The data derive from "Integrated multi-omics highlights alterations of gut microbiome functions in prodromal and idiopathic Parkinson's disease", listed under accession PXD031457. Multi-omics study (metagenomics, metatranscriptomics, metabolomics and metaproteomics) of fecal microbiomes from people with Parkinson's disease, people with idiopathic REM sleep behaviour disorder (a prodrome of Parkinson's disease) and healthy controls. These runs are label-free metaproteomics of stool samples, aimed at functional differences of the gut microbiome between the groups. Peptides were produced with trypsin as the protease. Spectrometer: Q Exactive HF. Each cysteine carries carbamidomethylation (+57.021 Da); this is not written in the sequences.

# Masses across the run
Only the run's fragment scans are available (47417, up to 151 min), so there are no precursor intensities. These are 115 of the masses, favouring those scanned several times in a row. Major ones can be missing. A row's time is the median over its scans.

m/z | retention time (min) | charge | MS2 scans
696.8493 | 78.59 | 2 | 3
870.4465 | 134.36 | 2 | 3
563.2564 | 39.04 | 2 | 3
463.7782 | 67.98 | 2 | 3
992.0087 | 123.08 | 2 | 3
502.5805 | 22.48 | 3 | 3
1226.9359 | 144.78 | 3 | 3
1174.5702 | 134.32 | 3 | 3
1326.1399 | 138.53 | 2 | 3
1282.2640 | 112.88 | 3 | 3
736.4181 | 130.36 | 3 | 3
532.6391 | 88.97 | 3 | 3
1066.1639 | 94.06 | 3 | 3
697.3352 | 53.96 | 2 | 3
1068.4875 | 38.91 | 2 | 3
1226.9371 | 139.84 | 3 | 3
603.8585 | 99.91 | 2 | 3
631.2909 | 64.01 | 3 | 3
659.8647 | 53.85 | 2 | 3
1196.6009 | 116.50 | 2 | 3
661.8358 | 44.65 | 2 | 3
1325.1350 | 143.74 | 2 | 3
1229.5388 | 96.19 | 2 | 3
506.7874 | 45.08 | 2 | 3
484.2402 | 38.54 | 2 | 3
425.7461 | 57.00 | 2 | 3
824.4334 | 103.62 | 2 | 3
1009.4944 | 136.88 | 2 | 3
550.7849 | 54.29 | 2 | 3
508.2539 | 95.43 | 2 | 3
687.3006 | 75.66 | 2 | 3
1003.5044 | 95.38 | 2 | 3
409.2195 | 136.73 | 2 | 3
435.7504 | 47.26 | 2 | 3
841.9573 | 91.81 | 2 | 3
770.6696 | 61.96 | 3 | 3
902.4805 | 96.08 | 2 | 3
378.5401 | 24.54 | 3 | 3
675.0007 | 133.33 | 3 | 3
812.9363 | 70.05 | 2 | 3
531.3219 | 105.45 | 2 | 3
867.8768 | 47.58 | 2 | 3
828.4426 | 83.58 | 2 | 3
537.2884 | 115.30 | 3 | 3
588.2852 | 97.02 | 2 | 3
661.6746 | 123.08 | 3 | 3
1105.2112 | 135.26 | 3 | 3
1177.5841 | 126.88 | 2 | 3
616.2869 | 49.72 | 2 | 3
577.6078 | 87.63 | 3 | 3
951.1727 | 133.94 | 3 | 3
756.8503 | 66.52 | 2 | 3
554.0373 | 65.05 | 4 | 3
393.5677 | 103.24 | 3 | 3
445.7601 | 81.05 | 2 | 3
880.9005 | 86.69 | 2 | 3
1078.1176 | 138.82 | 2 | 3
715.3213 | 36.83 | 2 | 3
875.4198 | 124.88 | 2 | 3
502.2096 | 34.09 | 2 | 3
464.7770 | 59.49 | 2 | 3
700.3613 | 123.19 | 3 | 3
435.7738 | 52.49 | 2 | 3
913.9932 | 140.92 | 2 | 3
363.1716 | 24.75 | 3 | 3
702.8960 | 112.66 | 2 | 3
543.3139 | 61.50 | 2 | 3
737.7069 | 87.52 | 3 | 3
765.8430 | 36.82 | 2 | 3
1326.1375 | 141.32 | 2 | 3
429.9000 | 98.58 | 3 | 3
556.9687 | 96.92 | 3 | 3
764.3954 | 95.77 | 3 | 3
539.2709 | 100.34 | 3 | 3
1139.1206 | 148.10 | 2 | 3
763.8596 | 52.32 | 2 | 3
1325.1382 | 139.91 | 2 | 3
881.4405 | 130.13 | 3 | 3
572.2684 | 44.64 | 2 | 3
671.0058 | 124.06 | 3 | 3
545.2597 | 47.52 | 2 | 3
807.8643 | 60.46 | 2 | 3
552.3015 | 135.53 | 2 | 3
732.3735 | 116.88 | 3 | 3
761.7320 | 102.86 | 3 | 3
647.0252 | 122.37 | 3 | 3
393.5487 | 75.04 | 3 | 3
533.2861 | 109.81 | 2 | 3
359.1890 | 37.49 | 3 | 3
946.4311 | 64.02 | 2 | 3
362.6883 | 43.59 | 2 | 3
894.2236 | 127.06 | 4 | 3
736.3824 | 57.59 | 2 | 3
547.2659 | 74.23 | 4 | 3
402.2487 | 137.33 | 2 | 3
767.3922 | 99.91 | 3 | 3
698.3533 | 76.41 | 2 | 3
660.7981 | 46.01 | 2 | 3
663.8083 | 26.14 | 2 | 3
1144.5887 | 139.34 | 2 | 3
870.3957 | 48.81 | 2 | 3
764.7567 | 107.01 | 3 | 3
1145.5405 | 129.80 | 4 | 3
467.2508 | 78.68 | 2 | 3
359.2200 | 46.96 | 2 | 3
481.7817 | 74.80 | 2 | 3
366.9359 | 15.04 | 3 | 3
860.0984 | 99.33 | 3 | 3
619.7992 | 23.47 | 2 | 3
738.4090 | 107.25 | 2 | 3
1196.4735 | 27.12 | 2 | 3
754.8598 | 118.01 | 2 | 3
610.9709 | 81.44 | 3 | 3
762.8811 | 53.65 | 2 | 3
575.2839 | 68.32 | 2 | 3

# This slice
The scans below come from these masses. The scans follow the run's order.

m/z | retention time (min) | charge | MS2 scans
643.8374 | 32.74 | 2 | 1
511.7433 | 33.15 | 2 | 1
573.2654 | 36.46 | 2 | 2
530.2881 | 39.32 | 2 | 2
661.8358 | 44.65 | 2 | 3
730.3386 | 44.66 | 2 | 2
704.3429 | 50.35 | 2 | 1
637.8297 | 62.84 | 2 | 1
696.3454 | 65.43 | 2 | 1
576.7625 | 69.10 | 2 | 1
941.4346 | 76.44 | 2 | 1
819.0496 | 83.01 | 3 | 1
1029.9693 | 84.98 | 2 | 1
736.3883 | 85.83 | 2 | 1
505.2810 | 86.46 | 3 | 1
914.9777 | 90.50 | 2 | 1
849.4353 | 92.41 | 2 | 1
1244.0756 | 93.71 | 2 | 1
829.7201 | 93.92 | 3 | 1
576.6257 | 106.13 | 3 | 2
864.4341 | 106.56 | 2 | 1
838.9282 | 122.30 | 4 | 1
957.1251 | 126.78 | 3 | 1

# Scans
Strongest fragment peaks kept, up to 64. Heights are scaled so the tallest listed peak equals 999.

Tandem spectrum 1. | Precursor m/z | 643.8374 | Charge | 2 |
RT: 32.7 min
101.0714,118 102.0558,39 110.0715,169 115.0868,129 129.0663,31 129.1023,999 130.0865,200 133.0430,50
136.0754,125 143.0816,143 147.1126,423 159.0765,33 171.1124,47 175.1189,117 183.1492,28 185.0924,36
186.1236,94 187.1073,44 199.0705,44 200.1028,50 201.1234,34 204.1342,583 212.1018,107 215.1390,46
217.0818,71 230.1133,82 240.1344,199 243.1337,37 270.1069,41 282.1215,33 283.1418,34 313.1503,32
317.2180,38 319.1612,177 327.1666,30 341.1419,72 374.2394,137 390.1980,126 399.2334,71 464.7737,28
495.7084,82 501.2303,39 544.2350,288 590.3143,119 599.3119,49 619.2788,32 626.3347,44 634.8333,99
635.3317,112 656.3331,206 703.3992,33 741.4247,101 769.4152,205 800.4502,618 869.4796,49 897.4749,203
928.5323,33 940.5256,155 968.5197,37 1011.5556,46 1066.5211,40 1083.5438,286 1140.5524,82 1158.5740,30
Peptide matches:
  RIEAEGLQADGK | confident, 98%
Matched peaks:
101.0714 → imm Q
102.0558 → imm E
129.1023 → y1-H2O
130.0865 → y1-NH3
147.1126 → y1
186.1236 → y2-H2O
187.1073 → y2-NH3
204.1342 → y2
319.1612 → y3
390.1980 → y4
399.2334 → b3
501.2303 → y5-NH3
599.3119 → b5
634.8333 → precursor-H2O²⁺
635.3317 → precursor-NH3²⁺
656.3331 → b6
741.4247 → a7
769.4152 → b7
869.4796 → a8
897.4749 → b8
968.5197 → b9
1066.5211 → b10-NH3
1083.5438 → b10
1140.5524 → b11

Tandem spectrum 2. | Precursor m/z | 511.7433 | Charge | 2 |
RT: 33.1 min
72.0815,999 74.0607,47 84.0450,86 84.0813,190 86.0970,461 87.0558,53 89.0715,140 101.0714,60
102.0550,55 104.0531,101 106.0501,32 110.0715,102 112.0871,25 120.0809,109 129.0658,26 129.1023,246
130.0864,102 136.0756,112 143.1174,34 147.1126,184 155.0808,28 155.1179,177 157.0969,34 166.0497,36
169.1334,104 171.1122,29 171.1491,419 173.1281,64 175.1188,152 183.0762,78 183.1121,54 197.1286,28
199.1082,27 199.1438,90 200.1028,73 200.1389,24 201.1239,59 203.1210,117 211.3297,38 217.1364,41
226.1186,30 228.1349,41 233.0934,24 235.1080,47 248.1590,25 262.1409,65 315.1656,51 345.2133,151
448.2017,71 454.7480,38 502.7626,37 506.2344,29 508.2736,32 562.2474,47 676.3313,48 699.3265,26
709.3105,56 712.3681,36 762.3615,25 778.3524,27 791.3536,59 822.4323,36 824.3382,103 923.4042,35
Peptide matches:
  VVDFNGEDK | confident, 99%
Matched peaks:
72.0815 → imm V
84.0450 → imm E-H2O
84.0813 → imm K-NH3
87.0558 → imm N
102.0550 → imm E
120.0809 → imm F
129.1023 → y1-H2O
130.0864 → y1-NH3
147.1126 → y1
171.1491 → a2
199.1438 → b2
262.1409 → y2
448.2017 → y4
562.2474 → y5
709.3105 → y6
824.3382 → y7
923.4042 → y8

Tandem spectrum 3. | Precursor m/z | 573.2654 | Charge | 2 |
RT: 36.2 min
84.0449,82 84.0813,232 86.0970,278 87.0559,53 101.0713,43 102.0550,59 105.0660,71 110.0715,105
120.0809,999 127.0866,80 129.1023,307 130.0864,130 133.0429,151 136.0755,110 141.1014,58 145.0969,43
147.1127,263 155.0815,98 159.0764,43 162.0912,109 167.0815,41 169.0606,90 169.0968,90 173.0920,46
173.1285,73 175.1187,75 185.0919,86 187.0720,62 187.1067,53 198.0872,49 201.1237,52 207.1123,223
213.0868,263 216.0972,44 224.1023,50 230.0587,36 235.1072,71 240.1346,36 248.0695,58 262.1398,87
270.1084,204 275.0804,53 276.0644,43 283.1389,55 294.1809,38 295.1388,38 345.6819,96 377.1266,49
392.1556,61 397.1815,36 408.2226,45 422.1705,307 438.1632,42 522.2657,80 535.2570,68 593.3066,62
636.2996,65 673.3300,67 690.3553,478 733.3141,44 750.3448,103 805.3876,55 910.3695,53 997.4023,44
Peptide matches:
  EGGPDPANNFK | confident, 99%
Matched peaks:
84.0449 → imm E-H2O
84.0813 → imm K-NH3
87.0559 → imm N
102.0550 → a1
120.0809 → imm F
129.1023 → y1-H2O
130.0864 → y1-NH3
147.1127 → y1
159.0764 → a2
169.0606 → b2-H2O
187.0720 → b2
216.0972 → a3
270.1084 → int(GPD)
283.1389 → int(PAN)
294.1809 → y2
345.6819 → y6²⁺
397.1815 → int(PANN)
408.2226 → y3
438.1632 → b5-H2O
522.2657 → y4
593.3066 → y5
673.3300 → y6-NH3
690.3553 → y6
805.3876 → y7
Likely co-fragmented peptide: FSCNTICDK/2 at m/z 572.74, with b2 235.1072, y2 262.1398, y3 422.1705, y4 535.2570, y5 636.2996, y6 750.3448, y7 910.3695, y8 997.4023

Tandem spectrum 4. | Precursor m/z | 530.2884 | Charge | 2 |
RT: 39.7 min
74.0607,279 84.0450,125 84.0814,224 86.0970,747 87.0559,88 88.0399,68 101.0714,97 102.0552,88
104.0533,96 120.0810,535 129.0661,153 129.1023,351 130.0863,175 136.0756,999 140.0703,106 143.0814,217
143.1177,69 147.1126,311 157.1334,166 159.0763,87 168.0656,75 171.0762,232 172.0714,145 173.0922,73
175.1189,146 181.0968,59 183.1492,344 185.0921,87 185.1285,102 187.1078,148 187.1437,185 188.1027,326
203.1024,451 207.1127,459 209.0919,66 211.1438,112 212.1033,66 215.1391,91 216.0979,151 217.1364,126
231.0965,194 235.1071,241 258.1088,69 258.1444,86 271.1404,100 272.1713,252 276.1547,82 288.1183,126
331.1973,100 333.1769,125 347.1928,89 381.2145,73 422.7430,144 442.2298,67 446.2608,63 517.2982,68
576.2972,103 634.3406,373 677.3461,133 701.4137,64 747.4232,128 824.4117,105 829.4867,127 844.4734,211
Peptide matches:
  NTPISTIGEK | fairly confident, 90%
Matched peaks:
74.0607 → imm T
84.0450 → imm E-H2O
84.0814 → imm K-NH3
86.0970 → imm L/I
87.0559 → a1
102.0552 → imm E
129.1023 → y1-H2O
130.0863 → y1-NH3
147.1126 → y1
188.1027 → a2
216.0979 → b2
258.1444 → y2-H2O
276.1547 → y2
333.1769 → y3
422.7430 → y8²⁺
446.2608 → y4
634.3406 → y6
747.4232 → y7
844.4734 → y8

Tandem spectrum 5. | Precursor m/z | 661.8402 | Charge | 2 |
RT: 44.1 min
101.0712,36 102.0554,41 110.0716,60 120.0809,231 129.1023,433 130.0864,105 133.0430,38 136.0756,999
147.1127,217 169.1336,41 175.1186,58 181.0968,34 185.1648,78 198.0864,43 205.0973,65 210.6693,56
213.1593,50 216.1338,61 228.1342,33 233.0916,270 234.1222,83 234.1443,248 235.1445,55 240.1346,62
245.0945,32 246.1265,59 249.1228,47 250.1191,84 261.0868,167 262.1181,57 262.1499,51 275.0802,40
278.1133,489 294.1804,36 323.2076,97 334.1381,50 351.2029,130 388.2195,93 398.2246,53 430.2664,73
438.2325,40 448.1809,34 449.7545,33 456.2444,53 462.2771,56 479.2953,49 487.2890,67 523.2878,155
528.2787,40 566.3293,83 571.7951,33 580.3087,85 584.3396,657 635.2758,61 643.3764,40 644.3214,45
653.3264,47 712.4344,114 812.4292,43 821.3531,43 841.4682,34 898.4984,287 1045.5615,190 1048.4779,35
Peptide matches:
  YNFGEKPGPVSK | confident, 99%
Matched peaks:
102.0554 → imm E
120.0809 → imm F
129.1023 → y1-H2O
130.0864 → y1-NH3
136.0756 → imm Y
147.1127 → y1
205.0973 → int(FG)
216.1338 → y2-H2O
234.1222 → int(NF-CO)
234.1443 → y2
250.1191 → a2
261.0868 → b2-NH3
262.1181 → int(NF)
278.1133 → b2
334.1381 → int(FGE)
351.2029 → int(PGPV)
430.2664 → y4
438.2325 → int(PGPVS)
448.1809 → int(NFGE)
449.7545 → y9²⁺
487.2890 → y5
523.2878 → y10²⁺
566.3293 → y6-H2O
571.7951 → y11-NH3²⁺
580.3087 → y11²⁺
584.3396 → y6
653.3264 → precursor-NH3²⁺
712.4344 → y7
898.4984 → y9
1045.5615 → y10

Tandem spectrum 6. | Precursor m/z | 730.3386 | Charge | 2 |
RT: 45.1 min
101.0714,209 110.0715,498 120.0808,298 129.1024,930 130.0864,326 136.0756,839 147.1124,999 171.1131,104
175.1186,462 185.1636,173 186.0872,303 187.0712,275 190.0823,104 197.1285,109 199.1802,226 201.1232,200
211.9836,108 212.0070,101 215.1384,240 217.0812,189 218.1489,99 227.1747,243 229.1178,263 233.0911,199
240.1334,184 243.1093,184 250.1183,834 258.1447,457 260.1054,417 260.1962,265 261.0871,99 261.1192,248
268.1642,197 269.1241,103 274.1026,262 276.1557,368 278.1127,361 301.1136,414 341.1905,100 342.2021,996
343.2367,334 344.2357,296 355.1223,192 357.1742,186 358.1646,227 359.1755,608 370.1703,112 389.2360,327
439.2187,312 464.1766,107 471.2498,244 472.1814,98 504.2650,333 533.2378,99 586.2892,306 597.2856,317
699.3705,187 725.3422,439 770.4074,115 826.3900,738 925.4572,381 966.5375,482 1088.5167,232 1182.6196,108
Peptide matches:
  ADGQYVTGASAYEK | confident, 99%
Matched peaks:
101.0714 → imm Q
129.1024 → y1-H2O
130.0864 → y1-NH3
136.0756 → imm Y
147.1124 → y1
187.0712 → b2
258.1447 → y2-H2O
276.1557 → y2
301.1136 → int(DGQ)
355.1223 → b4-NH3
439.2187 → y3
464.1766 → int(DGQY)
597.2856 → y5
725.3422 → y7
826.3900 → y8
925.4572 → y9
1088.5167 → y10

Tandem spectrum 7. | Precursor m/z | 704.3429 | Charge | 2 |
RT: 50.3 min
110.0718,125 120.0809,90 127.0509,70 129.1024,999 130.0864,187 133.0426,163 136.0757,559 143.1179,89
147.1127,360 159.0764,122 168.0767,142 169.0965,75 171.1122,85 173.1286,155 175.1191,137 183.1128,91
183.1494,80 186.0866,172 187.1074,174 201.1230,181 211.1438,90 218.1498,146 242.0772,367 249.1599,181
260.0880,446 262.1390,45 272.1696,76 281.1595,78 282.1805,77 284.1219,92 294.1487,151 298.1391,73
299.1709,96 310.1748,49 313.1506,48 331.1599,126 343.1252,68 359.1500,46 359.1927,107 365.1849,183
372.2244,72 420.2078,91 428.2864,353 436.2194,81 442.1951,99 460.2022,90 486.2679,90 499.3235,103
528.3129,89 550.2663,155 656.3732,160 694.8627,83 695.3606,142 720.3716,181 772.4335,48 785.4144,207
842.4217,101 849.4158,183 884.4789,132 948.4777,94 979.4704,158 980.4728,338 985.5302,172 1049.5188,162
Peptide matches:
  GSDVTVEGINAAM[Oxidation]K | confident, 99%
Matched peaks:
127.0509 → b2-H2O
129.1024 → y1-H2O
130.0864 → y1-NH3
147.1127 → y1
242.0772 → b3-H2O
260.0880 → b3
294.1487 → y2
299.1709 → int(INA)
331.1599 → a4
359.1500 → b4
365.1849 → y3
372.2244 → y4-CH4SO
436.2194 → y4
442.1951 → b5-H2O
460.2022 → b5
486.2679 → y5-CH4SO
550.2663 → y5
656.3732 → y7-CH4SO
720.3716 → y7
785.4144 → y8-CH4SO
849.4158 → y8
884.4789 → y9-CH4SO
948.4777 → y9
985.5302 → y10-CH4SO
1049.5188 → y10

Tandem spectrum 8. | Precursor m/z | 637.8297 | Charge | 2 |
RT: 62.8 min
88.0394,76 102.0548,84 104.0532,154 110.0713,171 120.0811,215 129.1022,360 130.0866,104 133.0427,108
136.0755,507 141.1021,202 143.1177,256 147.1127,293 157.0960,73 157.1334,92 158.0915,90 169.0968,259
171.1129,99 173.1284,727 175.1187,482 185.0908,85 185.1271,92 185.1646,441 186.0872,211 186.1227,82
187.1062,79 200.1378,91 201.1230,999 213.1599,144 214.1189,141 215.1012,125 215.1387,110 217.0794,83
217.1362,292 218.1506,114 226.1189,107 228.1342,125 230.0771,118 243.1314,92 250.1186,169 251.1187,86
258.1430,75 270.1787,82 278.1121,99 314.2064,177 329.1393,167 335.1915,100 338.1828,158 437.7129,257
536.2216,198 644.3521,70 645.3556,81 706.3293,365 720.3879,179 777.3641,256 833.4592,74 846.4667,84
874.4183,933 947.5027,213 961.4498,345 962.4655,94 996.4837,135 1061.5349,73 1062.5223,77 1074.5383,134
Peptide matches:
  SLLSPAGISNCR | confident, 99%
Matched peaks:
133.0427 → imm C(cam)
158.0915 → y1-NH3
173.1284 → a2
175.1187 → y1
201.1230 → b2
226.1189 → int(PAG)
258.1430 → int(GIS)
314.2064 → b3
437.7129 → y8²⁺
536.2216 → y4
706.3293 → y6
777.3641 → y7
874.4183 → y8
961.4498 → y9
1074.5383 → y10

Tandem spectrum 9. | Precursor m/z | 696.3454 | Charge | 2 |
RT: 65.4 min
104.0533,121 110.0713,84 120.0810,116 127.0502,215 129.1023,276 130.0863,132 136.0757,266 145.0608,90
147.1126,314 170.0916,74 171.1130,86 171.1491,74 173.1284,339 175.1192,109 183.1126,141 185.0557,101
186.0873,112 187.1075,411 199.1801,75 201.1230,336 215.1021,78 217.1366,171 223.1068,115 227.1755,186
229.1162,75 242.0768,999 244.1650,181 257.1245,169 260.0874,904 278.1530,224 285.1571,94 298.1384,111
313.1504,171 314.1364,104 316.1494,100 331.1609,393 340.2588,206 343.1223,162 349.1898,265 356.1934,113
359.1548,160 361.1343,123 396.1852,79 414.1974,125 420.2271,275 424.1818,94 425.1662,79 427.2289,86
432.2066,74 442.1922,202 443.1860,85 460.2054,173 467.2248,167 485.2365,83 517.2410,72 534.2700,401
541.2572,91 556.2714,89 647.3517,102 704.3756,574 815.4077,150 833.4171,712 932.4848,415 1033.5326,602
Against scan 7, the neutral mass is about 15.99 Da lighter. Recurring here: scan 7's b3, b4, b5 and y1. Moved by the same mass: that scan's y2 to 278.1530, y3 to 349.1898, y4 to 420.2271, y5 to 534.2700, y7 to 704.3756.
Peptide matches:
  GSDVTVEGINAAMK | confident, 99%
Matched peaks:
104.0533 → imm M
127.0502 → b2-H2O
129.1023 → y1-H2O
130.0863 → y1-NH3
145.0608 → b2
147.1126 → y1
171.1130 → int(GI)
173.1284 → int(VT-CO)
183.1126 → int(VT-H2O)
186.0873 → int(NA)
187.1075 → int(DV-CO)
201.1230 → int(VT)
215.1021 → int(DV)
229.1162 → int(VE)
242.0768 → b3-H2O
257.1245 → int(NAA)
260.0874 → b3
278.1530 → y2
285.1571 → int(GIN)
298.1384 → int(DVT-H2O)
316.1494 → int(DVT)
331.1609 → a4
349.1898 → y3
356.1934 → int(GINA)
359.1548 → b4
414.1974 → int(EGIN)
420.2271 → y4
432.2066 → a5
442.1922 → b5-H2O
460.2054 → b5
517.2410 → y5-NH3
534.2700 → y5
541.2572 → b6-H2O
647.3517 → y6
704.3756 → y7
815.4077 → y8-H2O
833.4171 → y8
932.4848 → y9
1033.5326 → y10

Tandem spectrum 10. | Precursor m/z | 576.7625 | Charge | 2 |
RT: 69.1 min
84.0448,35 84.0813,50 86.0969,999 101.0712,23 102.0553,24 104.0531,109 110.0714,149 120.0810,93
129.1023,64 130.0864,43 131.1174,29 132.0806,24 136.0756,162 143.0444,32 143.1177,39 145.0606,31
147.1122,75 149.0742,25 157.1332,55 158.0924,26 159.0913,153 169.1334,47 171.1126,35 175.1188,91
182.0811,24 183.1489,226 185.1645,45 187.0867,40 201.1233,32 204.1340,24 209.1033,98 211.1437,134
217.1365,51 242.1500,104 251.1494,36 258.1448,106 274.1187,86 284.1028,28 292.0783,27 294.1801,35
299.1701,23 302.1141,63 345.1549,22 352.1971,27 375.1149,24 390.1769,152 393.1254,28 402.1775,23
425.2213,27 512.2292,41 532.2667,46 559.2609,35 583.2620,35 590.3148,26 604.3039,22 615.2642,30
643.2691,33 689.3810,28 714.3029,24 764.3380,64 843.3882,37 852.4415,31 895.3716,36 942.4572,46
Peptide matches:
  SGIMCTIHAY | leaning, 75%
Matched peaks:
86.0969 → imm L/I
104.0531 → imm M
110.0714 → imm H
136.0756 → imm Y
143.1177 → int(GI-CO)
145.0606 → b2
171.1126 → int(GI)
182.0811 → y1
209.1033 → int(HA)
251.1494 → int(IH)
258.1448 → b3
292.0783 → int(MC)
352.1971 → int(TIH)
375.1149 → int(MCT-H2O)
390.1769 → y3
393.1254 → int(MCT)
512.2292 → int(CTIH)
604.3039 → y5
764.3380 → y6
895.3716 → y7

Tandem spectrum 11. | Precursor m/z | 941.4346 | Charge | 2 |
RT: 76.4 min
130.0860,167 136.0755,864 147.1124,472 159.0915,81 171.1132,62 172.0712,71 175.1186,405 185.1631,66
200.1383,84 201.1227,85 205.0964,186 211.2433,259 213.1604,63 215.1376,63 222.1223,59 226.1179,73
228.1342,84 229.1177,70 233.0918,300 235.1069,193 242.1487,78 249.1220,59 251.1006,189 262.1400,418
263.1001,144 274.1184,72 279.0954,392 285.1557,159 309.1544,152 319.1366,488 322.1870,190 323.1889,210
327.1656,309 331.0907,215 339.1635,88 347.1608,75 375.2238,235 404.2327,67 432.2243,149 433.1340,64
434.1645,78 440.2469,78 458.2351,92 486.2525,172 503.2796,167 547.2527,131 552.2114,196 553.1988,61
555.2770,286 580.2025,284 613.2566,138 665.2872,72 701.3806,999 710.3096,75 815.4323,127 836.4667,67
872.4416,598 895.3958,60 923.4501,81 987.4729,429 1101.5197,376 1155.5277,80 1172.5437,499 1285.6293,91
Peptide matches:
  YDFGNLANN[Deamidated]GNPTQIDK | confident, 99%
Matched peaks:
130.0860 → y1-NH3
136.0755 → imm Y
147.1124 → y1
172.0712 → int(GN)
200.1383 → int(NL-CO)
201.1227 → int(ID-CO)
205.0964 → int(FG)
228.1342 → int(NL)
229.1177 → int(ID)
235.1069 → int(DF-CO)
242.1487 → int(QI)
251.1006 → a2
262.1400 → y2
263.1001 → int(DF)
279.0954 → b2
285.1557 → int(GNL)
309.1544 → int(PTQ-H2O)
319.1366 → int(FGN)
327.1656 → int(PTQ)
375.2238 → y3
432.2243 → int(FGNL)
434.1645 → int(DFGN)
440.2469 → int(PTQI)
486.2525 → y4-NH3
503.2796 → y4
555.2770 → int(PTQID)
580.2025 → b5-NH3
701.3806 → y6
710.3096 → b6
815.4323 → y7
872.4416 → y8
895.3958 → b8
987.4729 → y9
1101.5197 → y10
1155.5277 → y11-NH3
1172.5437 → y11
1285.6293 → y12

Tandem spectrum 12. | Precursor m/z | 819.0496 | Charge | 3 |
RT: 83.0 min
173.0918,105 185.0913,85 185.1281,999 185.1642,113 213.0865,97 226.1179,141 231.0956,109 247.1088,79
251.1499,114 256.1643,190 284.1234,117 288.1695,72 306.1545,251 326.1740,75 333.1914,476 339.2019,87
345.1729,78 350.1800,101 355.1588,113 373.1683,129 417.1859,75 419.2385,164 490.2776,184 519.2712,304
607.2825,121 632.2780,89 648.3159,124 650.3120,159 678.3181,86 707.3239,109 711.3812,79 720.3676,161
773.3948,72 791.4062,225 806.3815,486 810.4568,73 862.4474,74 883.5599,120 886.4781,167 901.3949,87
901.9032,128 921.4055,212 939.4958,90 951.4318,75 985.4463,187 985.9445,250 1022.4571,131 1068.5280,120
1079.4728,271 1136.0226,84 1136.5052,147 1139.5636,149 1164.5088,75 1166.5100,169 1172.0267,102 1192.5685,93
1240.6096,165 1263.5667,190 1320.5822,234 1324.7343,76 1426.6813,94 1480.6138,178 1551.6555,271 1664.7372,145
Peptide matches:
  IAATEPAHLACGPSGTDGTEWWK | confident, 99%
Matched peaks:
173.0918 → int(AT)
185.0913 → int(PS)
185.1281 → b2
213.0865 → int(TE-H2O)
231.0956 → int(TE)
251.1499 → int(HL)
256.1643 → b3
306.1545 → int(PAH)
333.1914 → y2
339.2019 → b4-H2O
345.1729 → int(WW-CO)
373.1683 → int(WW)
419.2385 → int(PAHL)
490.2776 → int(PAHLA)
519.2712 → y3
632.2780 → y11²⁺
648.3159 → y4
773.3948 → b8-H2O
791.4062 → b8
806.3815 → y6
886.4781 → b9-H2O
901.3949 → y16²⁺
901.9032 → y16²⁺ isotope
921.4055 → y7
985.4463 → y18²⁺
985.9445 → y18²⁺ isotope
1022.4571 → y8
1079.4728 → y9
1136.0226 → y21²⁺
1166.5100 → y10
1192.5685 → b12
1263.5667 → y11
1320.5822 → y12
1480.6138 → y13
1551.6555 → y14
1664.7372 → y15

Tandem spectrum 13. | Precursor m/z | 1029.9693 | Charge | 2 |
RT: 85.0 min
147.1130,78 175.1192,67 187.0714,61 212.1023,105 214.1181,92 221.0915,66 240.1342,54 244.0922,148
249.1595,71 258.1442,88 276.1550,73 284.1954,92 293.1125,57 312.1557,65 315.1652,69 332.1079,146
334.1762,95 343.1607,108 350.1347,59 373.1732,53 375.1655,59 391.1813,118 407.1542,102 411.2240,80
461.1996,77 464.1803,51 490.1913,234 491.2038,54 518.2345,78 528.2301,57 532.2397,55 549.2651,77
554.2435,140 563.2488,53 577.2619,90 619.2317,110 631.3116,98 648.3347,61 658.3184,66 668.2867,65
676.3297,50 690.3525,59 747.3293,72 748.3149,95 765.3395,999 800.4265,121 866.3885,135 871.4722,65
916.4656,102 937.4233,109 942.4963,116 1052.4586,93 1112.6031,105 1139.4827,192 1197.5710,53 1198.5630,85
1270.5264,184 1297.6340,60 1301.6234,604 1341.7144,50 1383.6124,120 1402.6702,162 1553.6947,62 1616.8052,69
Peptide matches:
  VGGEYGLLMSDATPNYDEK | confident, 99%
Matched peaks:
147.1130 → y1
187.0714 → int(GE)
212.1023 → int(PN)
214.1181 → b3
221.0915 → int(YG)
244.0922 → int(GGE)
258.1442 → y2-H2O
276.1550 → y2
284.1954 → int(GLL)
293.1125 → int(EY)
315.1652 → a4
334.1762 → int(YGL)
343.1607 → b4
350.1347 → int(GEY)
373.1732 → y3-H2O
375.1655 → int(PNY)
391.1813 → y3
407.1542 → int(GGEY)
490.1913 → int(PNYD)
554.2435 → y4
563.2488 → b6
619.2317 → int(PNYDE)
648.3347 → a7
658.3184 → b7-H2O
668.2867 → y5
676.3297 → b7
747.3293 → y6-H2O
748.3149 → y6-NH3
765.3395 → y6
866.3885 → y7
937.4233 → y8
1052.4586 → y9
1139.4827 → y10
1270.5264 → y11
1383.6124 → y12

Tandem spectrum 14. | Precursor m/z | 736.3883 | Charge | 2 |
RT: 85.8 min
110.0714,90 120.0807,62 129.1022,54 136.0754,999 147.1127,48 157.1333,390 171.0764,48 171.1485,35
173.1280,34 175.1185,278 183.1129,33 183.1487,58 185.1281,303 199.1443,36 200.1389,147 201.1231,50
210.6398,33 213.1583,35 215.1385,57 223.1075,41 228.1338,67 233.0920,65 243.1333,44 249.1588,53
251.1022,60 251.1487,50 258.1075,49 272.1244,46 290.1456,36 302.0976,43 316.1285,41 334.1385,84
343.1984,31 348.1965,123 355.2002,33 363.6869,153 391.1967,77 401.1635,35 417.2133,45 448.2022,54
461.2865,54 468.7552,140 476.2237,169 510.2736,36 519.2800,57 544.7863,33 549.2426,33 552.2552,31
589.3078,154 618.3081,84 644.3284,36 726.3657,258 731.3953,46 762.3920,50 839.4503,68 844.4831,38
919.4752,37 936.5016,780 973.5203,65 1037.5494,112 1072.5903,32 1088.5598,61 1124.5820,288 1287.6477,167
Peptide matches:
  VGDEVQLLGLGEDK | leaning, 75%
Matched peaks:
129.1022 → a2
147.1127 → y1
272.1244 → b3
401.1635 → b4
448.2022 → y4
618.3081 → y6
731.3953 → y7
844.4831 → y8

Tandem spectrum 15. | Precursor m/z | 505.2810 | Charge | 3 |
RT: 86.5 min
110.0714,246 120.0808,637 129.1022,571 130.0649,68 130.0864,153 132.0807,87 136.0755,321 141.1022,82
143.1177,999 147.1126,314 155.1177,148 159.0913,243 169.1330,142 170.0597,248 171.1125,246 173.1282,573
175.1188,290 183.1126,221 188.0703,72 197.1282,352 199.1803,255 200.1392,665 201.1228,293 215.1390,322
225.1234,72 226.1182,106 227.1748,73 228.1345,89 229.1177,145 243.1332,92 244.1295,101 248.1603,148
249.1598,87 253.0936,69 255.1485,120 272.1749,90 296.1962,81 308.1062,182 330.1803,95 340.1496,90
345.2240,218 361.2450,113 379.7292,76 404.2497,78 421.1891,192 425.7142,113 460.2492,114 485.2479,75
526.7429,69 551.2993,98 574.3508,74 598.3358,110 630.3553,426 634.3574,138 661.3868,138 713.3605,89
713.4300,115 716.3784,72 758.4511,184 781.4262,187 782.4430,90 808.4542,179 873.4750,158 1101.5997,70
Peptide matches:
  GIEIDLDKGIDAVR | confident, 99%
Matched peaks:
143.1177 → a2
171.1125 → b2
175.1188 → y1
345.2240 → y3
379.7292 → y7²⁺
460.2492 → y4
551.2993 → y10²⁺
630.3553 → y6
758.4511 → y7
873.4750 → y8

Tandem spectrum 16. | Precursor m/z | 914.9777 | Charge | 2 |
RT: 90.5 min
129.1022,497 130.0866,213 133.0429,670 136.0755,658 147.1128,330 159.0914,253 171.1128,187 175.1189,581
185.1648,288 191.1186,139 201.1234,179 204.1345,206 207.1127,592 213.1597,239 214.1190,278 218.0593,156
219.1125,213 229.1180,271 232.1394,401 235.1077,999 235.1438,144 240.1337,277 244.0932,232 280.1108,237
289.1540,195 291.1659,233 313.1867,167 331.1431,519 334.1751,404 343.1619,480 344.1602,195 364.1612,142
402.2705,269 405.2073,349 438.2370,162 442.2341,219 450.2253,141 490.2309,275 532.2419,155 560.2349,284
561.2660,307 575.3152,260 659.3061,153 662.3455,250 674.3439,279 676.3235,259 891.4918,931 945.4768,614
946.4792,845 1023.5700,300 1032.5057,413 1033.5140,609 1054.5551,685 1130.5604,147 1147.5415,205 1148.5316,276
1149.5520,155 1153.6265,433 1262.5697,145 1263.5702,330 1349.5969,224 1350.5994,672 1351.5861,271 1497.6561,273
Peptide matches:
  AYVENVVYPTYQALAK | fairly confident, 90%
Matched peaks:
129.1022 → y1-H2O
130.0866 → y1-NH3
136.0755 → imm Y
147.1128 → y1
201.1234 → y2-NH3
207.1127 → a2
235.1077 → b2
313.1867 → int(NVV)
334.1751 → b3
343.1619 → int(VEN)
402.2705 → y4
490.2309 → int(PTYQ)
560.2349 → b5-NH3
561.2660 → int(PTYQA)
659.3061 → b6-NH3
676.3235 → b6
891.4918 → y8
1054.5551 → y9
1153.6265 → y10

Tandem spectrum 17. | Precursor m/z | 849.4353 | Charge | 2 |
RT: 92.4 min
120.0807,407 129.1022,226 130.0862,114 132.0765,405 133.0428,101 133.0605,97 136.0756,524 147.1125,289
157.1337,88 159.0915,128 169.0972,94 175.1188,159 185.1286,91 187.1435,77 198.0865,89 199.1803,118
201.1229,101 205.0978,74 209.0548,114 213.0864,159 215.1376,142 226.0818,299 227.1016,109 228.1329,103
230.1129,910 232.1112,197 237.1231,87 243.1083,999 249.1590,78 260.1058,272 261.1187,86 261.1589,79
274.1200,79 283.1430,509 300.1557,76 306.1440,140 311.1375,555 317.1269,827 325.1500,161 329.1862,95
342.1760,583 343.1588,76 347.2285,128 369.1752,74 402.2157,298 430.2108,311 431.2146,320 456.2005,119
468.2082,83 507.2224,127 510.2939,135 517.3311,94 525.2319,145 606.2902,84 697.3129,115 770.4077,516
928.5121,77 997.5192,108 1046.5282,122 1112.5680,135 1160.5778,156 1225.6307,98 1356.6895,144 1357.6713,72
Peptide matches:
  NQVMLDNLPYYTVK | confident, 99%
Matched peaks:
129.1022 → y1-H2O
130.0862 → y1-NH3
136.0756 → imm Y
147.1125 → y1
226.0818 → b2-NH3
243.1083 → b2
325.1500 → b3-NH3
342.1760 → b3
343.1588 → int(LDN)
347.2285 → y3
510.2939 → y4
525.2319 → int(PYYT)
770.4077 → y6
997.5192 → y8
1112.5680 → y9
1225.6307 → y10
1356.6895 → y11

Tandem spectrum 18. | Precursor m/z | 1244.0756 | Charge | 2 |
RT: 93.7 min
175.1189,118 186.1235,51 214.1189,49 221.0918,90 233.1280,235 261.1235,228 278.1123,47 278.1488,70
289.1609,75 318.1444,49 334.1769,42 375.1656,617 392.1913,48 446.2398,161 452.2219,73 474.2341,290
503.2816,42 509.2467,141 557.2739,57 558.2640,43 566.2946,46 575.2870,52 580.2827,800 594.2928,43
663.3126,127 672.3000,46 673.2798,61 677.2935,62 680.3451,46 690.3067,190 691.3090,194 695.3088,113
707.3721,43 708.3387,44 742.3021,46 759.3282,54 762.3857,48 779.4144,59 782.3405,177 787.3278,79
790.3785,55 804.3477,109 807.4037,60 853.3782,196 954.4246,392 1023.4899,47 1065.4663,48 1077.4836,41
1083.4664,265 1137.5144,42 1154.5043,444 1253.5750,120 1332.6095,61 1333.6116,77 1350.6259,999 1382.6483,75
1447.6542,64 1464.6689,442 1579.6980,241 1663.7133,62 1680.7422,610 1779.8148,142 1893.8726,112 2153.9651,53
Peptide matches:
  YGLPYNVTDNPVAETASDAGYNR | confident, 99%
Matched peaks:
175.1189 → y1
186.1235 → int(NV-CO)
214.1189 → int(NV)
221.0918 → b2
233.1280 → int(PY-CO)
261.1235 → int(PY)
278.1123 → int(YN)
289.1609 → y2
334.1769 → b3
375.1656 → int(PYN)
452.2219 → y3
474.2341 → int(PYNV)
509.2467 → y4
566.2946 → a5
580.2827 → y5
594.2928 → b5
677.2935 → y6-H2O
690.3067 → int(PYNVTD)
691.3090 → b6-NH3
695.3088 → y6
708.3387 → b6
782.3405 → y7
790.3785 → b7-NH3
807.4037 → b7
853.3782 → y8
954.4246 → y9
1065.4663 → y10-H2O
1077.4836 → y20²⁺
1083.4664 → y10
1137.5144 → b10
1154.5043 → y11
1253.5750 → y12
1332.6095 → y13-H2O
1333.6116 → y13-NH3
1350.6259 → y13
1447.6542 → y14-NH3
1464.6689 → y14
1579.6980 → y15
1663.7133 → y16-NH3
1680.7422 → y16
1779.8148 → y17
1893.8726 → y18
2153.9651 → y20

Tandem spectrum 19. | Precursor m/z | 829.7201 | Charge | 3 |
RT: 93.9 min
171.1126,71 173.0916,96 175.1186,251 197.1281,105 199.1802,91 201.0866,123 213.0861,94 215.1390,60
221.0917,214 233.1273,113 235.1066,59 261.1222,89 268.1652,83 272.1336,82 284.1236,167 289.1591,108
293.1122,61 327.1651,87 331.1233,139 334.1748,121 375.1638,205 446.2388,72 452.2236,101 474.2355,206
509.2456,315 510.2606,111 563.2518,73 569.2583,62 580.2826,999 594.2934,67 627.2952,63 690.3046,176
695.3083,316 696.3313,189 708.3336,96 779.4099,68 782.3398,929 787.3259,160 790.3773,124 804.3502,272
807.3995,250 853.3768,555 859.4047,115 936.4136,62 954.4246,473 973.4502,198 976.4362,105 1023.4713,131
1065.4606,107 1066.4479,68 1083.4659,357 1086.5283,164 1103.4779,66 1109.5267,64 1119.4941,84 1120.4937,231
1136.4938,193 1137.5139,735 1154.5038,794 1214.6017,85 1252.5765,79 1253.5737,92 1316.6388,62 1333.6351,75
The same neutral mass as scan 18, in a different charge state and at about the same time. Recurring here: scan 18's y5, y6, y7, y8, y9, y10, y11 and y12.
Peptide matches:
  YGLPYNVTDNPVAETASDAGYNR | confident, 99%
Matched peaks:
171.1126 → int(GL)
173.0916 → int(TA)
175.1186 → y1
197.1281 → int(PV)
201.0866 → int(AE)
221.0917 → b2
233.1273 → int(PY-CO)
261.1222 → int(PY)
268.1652 → int(GLP)
272.1336 → y2-NH3
289.1591 → y2
331.1233 → int(TDN)
334.1748 → b3
375.1638 → int(PYN)
452.2236 → y3
474.2355 → int(PYNV)
509.2456 → y4
563.2518 → y5-NH3
580.2826 → y5
594.2934 → b5
627.2952 → y12²⁺
690.3046 → int(PYNVTD)
695.3083 → y6
708.3336 → b6
779.4099 → a7
782.3398 → y7
790.3773 → b7-NH3
807.3995 → b7
853.3768 → y8
936.4136 → y9-H2O
954.4246 → y9
1023.4713 → b9
1065.4606 → y10-H2O
1066.4479 → y10-NH3
1083.4659 → y10
1109.5267 → a10
1120.4937 → b10-NH3
1136.4938 → y11-H2O
1137.5139 → b10
1154.5038 → y11
1253.5737 → y12
1333.6351 → b12

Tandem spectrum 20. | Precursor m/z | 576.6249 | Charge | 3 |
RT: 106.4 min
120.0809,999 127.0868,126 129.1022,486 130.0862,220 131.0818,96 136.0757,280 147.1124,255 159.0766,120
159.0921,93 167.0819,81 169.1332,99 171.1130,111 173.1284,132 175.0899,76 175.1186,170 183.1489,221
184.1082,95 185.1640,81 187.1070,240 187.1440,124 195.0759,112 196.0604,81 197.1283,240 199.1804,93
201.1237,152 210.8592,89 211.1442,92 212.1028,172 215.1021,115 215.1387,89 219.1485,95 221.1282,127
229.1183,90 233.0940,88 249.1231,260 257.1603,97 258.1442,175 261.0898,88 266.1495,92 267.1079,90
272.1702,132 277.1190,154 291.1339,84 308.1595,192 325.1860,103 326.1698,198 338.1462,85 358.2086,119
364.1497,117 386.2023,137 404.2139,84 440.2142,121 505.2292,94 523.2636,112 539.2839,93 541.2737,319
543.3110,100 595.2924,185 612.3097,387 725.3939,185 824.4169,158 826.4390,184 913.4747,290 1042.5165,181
Peptide matches:
  NPLDVFESTLAHEQK | confident, 99%
Matched peaks:
120.0809 → imm F
129.1022 → y1-H2O
130.0862 → y1-NH3
147.1124 → y1
183.1489 → int(PL-CO)
184.1082 → a2
187.1070 → int(DV-CO)
187.1440 → int(TL-CO)
195.0759 → b2-NH3
197.1283 → int(TL-H2O)
201.1237 → int(LD-CO)
211.1442 → int(PL)
212.1028 → b2
215.1021 → int(DV)
215.1387 → int(TL)
229.1183 → int(LD)
249.1231 → int(FE-CO)
257.1603 → y2-H2O
258.1442 → y2-NH3
267.1079 → int(HE)
277.1190 → int(FE)
308.1595 → b3-NH3
325.1860 → b3
326.1698 → int(PLD)
338.1462 → int(AHE)
364.1497 → int(FES)
386.2023 → y3-H2O
404.2139 → y3
440.2142 → b4
523.2636 → y4-H2O
539.2839 → b5
541.2737 → y4
595.2924 → y10²⁺
612.3097 → y5
725.3939 → y6
826.4390 → y7
913.4747 → y8
1042.5165 → y9

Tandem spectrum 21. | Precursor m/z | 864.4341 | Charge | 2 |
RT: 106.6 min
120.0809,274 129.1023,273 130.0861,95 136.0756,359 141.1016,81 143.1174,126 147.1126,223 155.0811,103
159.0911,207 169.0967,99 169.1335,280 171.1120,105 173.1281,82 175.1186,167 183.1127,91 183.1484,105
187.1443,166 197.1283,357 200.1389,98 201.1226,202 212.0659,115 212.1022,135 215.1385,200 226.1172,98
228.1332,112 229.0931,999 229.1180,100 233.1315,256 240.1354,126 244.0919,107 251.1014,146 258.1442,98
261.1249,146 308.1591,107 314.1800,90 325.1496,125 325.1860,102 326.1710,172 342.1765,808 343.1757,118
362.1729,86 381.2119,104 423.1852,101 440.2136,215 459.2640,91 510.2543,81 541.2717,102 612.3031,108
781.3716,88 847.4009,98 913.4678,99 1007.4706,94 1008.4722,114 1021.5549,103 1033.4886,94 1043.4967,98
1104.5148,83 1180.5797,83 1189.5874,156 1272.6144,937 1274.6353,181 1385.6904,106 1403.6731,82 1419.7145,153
Same neutral mass as scan 20, in a different charge state and at about the same time. The peaks in common include scan 20's b2, b3, b4, y1, y4, y5 and y8.
Peptide matches:
  NPLDVFESTLAHEQK | confident, 99%
Matched peaks:
120.0809 → imm F
129.1023 → y1-H2O
130.0861 → y1-NH3
147.1126 → y1
212.1022 → b2
258.1442 → y2-NH3
308.1591 → b3-NH3
325.1860 → b3
423.1852 → b4-NH3
440.2136 → b4
541.2717 → y4
612.3031 → y5
913.4678 → y8
1189.5874 → y10
1403.6731 → y12

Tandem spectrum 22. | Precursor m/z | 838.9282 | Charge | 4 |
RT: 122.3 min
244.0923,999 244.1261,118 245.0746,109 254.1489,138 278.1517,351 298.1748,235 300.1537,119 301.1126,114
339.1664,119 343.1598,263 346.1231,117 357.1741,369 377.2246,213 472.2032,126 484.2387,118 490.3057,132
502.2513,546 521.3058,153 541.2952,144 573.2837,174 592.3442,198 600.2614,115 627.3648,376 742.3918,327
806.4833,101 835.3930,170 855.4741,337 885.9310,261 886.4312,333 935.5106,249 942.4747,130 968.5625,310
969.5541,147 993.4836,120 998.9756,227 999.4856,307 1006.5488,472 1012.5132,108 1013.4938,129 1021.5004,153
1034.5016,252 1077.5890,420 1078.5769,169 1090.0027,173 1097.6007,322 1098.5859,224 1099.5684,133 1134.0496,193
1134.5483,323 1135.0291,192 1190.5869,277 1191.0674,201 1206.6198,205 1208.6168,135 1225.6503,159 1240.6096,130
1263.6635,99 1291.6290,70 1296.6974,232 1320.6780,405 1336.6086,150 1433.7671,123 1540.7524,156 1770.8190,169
Peptide matches: no reliable match
Several fragments fit a peptide of similar m/z: DLNEGTLTEDEAQELIDHLVMK/3 at m/z 838.41, with y2 278.1517, b3 343.1598, y3 377.2246, b4 472.2032, y4 490.3057, y5 627.3648, y6 742.3918, y7 855.4741, y8 968.5625, y9 1097.6007, y11 1296.6974

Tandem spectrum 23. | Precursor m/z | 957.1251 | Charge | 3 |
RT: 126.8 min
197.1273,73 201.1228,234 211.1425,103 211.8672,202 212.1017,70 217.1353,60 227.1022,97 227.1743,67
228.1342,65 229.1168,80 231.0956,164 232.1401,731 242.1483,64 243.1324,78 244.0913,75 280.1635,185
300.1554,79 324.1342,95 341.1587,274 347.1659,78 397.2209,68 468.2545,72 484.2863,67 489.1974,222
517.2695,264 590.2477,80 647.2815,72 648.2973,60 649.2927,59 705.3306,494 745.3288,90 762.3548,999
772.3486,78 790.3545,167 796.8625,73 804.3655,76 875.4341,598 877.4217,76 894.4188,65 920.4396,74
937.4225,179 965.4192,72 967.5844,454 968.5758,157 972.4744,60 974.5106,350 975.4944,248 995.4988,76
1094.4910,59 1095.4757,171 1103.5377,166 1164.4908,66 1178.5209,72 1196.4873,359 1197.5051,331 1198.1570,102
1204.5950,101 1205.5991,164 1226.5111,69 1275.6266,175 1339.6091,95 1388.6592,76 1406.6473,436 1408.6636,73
Peptide matches:
  TPEFDSLFSGDPIWATEVIGGMGLDGR with an M+2 precursor | confident, 98%
Matched peaks:
201.1228 → int(SL)
211.1425 → int(PI)
227.1022 → int(PE)
228.1342 → int(IGG)
229.1168 → int(EV)
231.0956 → int(TE)
232.1401 → y2
300.1554 → a3
347.1659 → y3
397.2209 → int(PIW)
468.2545 → int(PIWA)
489.1974 → int(PEFD)
517.2695 → y5
590.2477 → b5
648.2973 → y6
705.3306 → y7
745.3288 → y8-NH3
762.3548 → y8
772.3486 → b7-H2O
790.3545 → b7
875.4341 → y9
937.4225 → b8
974.5106 → y10
1103.5377 → y11
1196.4873 → b11
1204.5950 → y12
1205.5991 → y12 isotope
1275.6266 → y13
1406.6473 → b13

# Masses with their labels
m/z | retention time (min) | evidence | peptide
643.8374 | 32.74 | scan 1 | RIEAEGLQADGK
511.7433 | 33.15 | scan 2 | VVDFNGEDK
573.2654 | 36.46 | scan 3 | EGGPDPANNFK
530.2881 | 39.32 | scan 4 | NTPISTIGEK
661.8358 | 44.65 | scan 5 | YNFGEKPGPVSK
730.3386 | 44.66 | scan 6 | ADGQYVTGASAYEK
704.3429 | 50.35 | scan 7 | GSDVTVEGINAAM[Oxidation]K
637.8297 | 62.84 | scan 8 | SLLSPAGISNCR
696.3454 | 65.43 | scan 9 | GSDVTVEGINAAMK
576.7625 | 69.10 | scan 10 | SGIMCTIHAY (uncertain)
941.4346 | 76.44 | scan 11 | YDFGNLANN[Deamidated]GNPTQIDK
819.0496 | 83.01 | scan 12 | IAATEPAHLACGPSGTDGTEWWK
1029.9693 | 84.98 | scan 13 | VGGEYGLLMSDATPNYDEK
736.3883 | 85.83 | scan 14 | VGDEVQLLGLGEDK (uncertain)
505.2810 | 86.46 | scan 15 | GIEIDLDKGIDAVR
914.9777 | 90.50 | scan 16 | AYVENVVYPTYQALAK
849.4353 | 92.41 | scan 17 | NQVMLDNLPYYTVK
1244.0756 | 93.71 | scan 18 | YGLPYNVTDNPVAETASDAGYNR
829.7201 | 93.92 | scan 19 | YGLPYNVTDNPVAETASDAGYNR
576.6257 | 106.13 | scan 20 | NPLDVFESTLAHEQK
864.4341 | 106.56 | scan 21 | NPLDVFESTLAHEQK
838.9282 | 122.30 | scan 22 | not assigned
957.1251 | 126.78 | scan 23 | TPEFDSLFSGDPIWATEVIGGMGLDGR with an M+2 precursor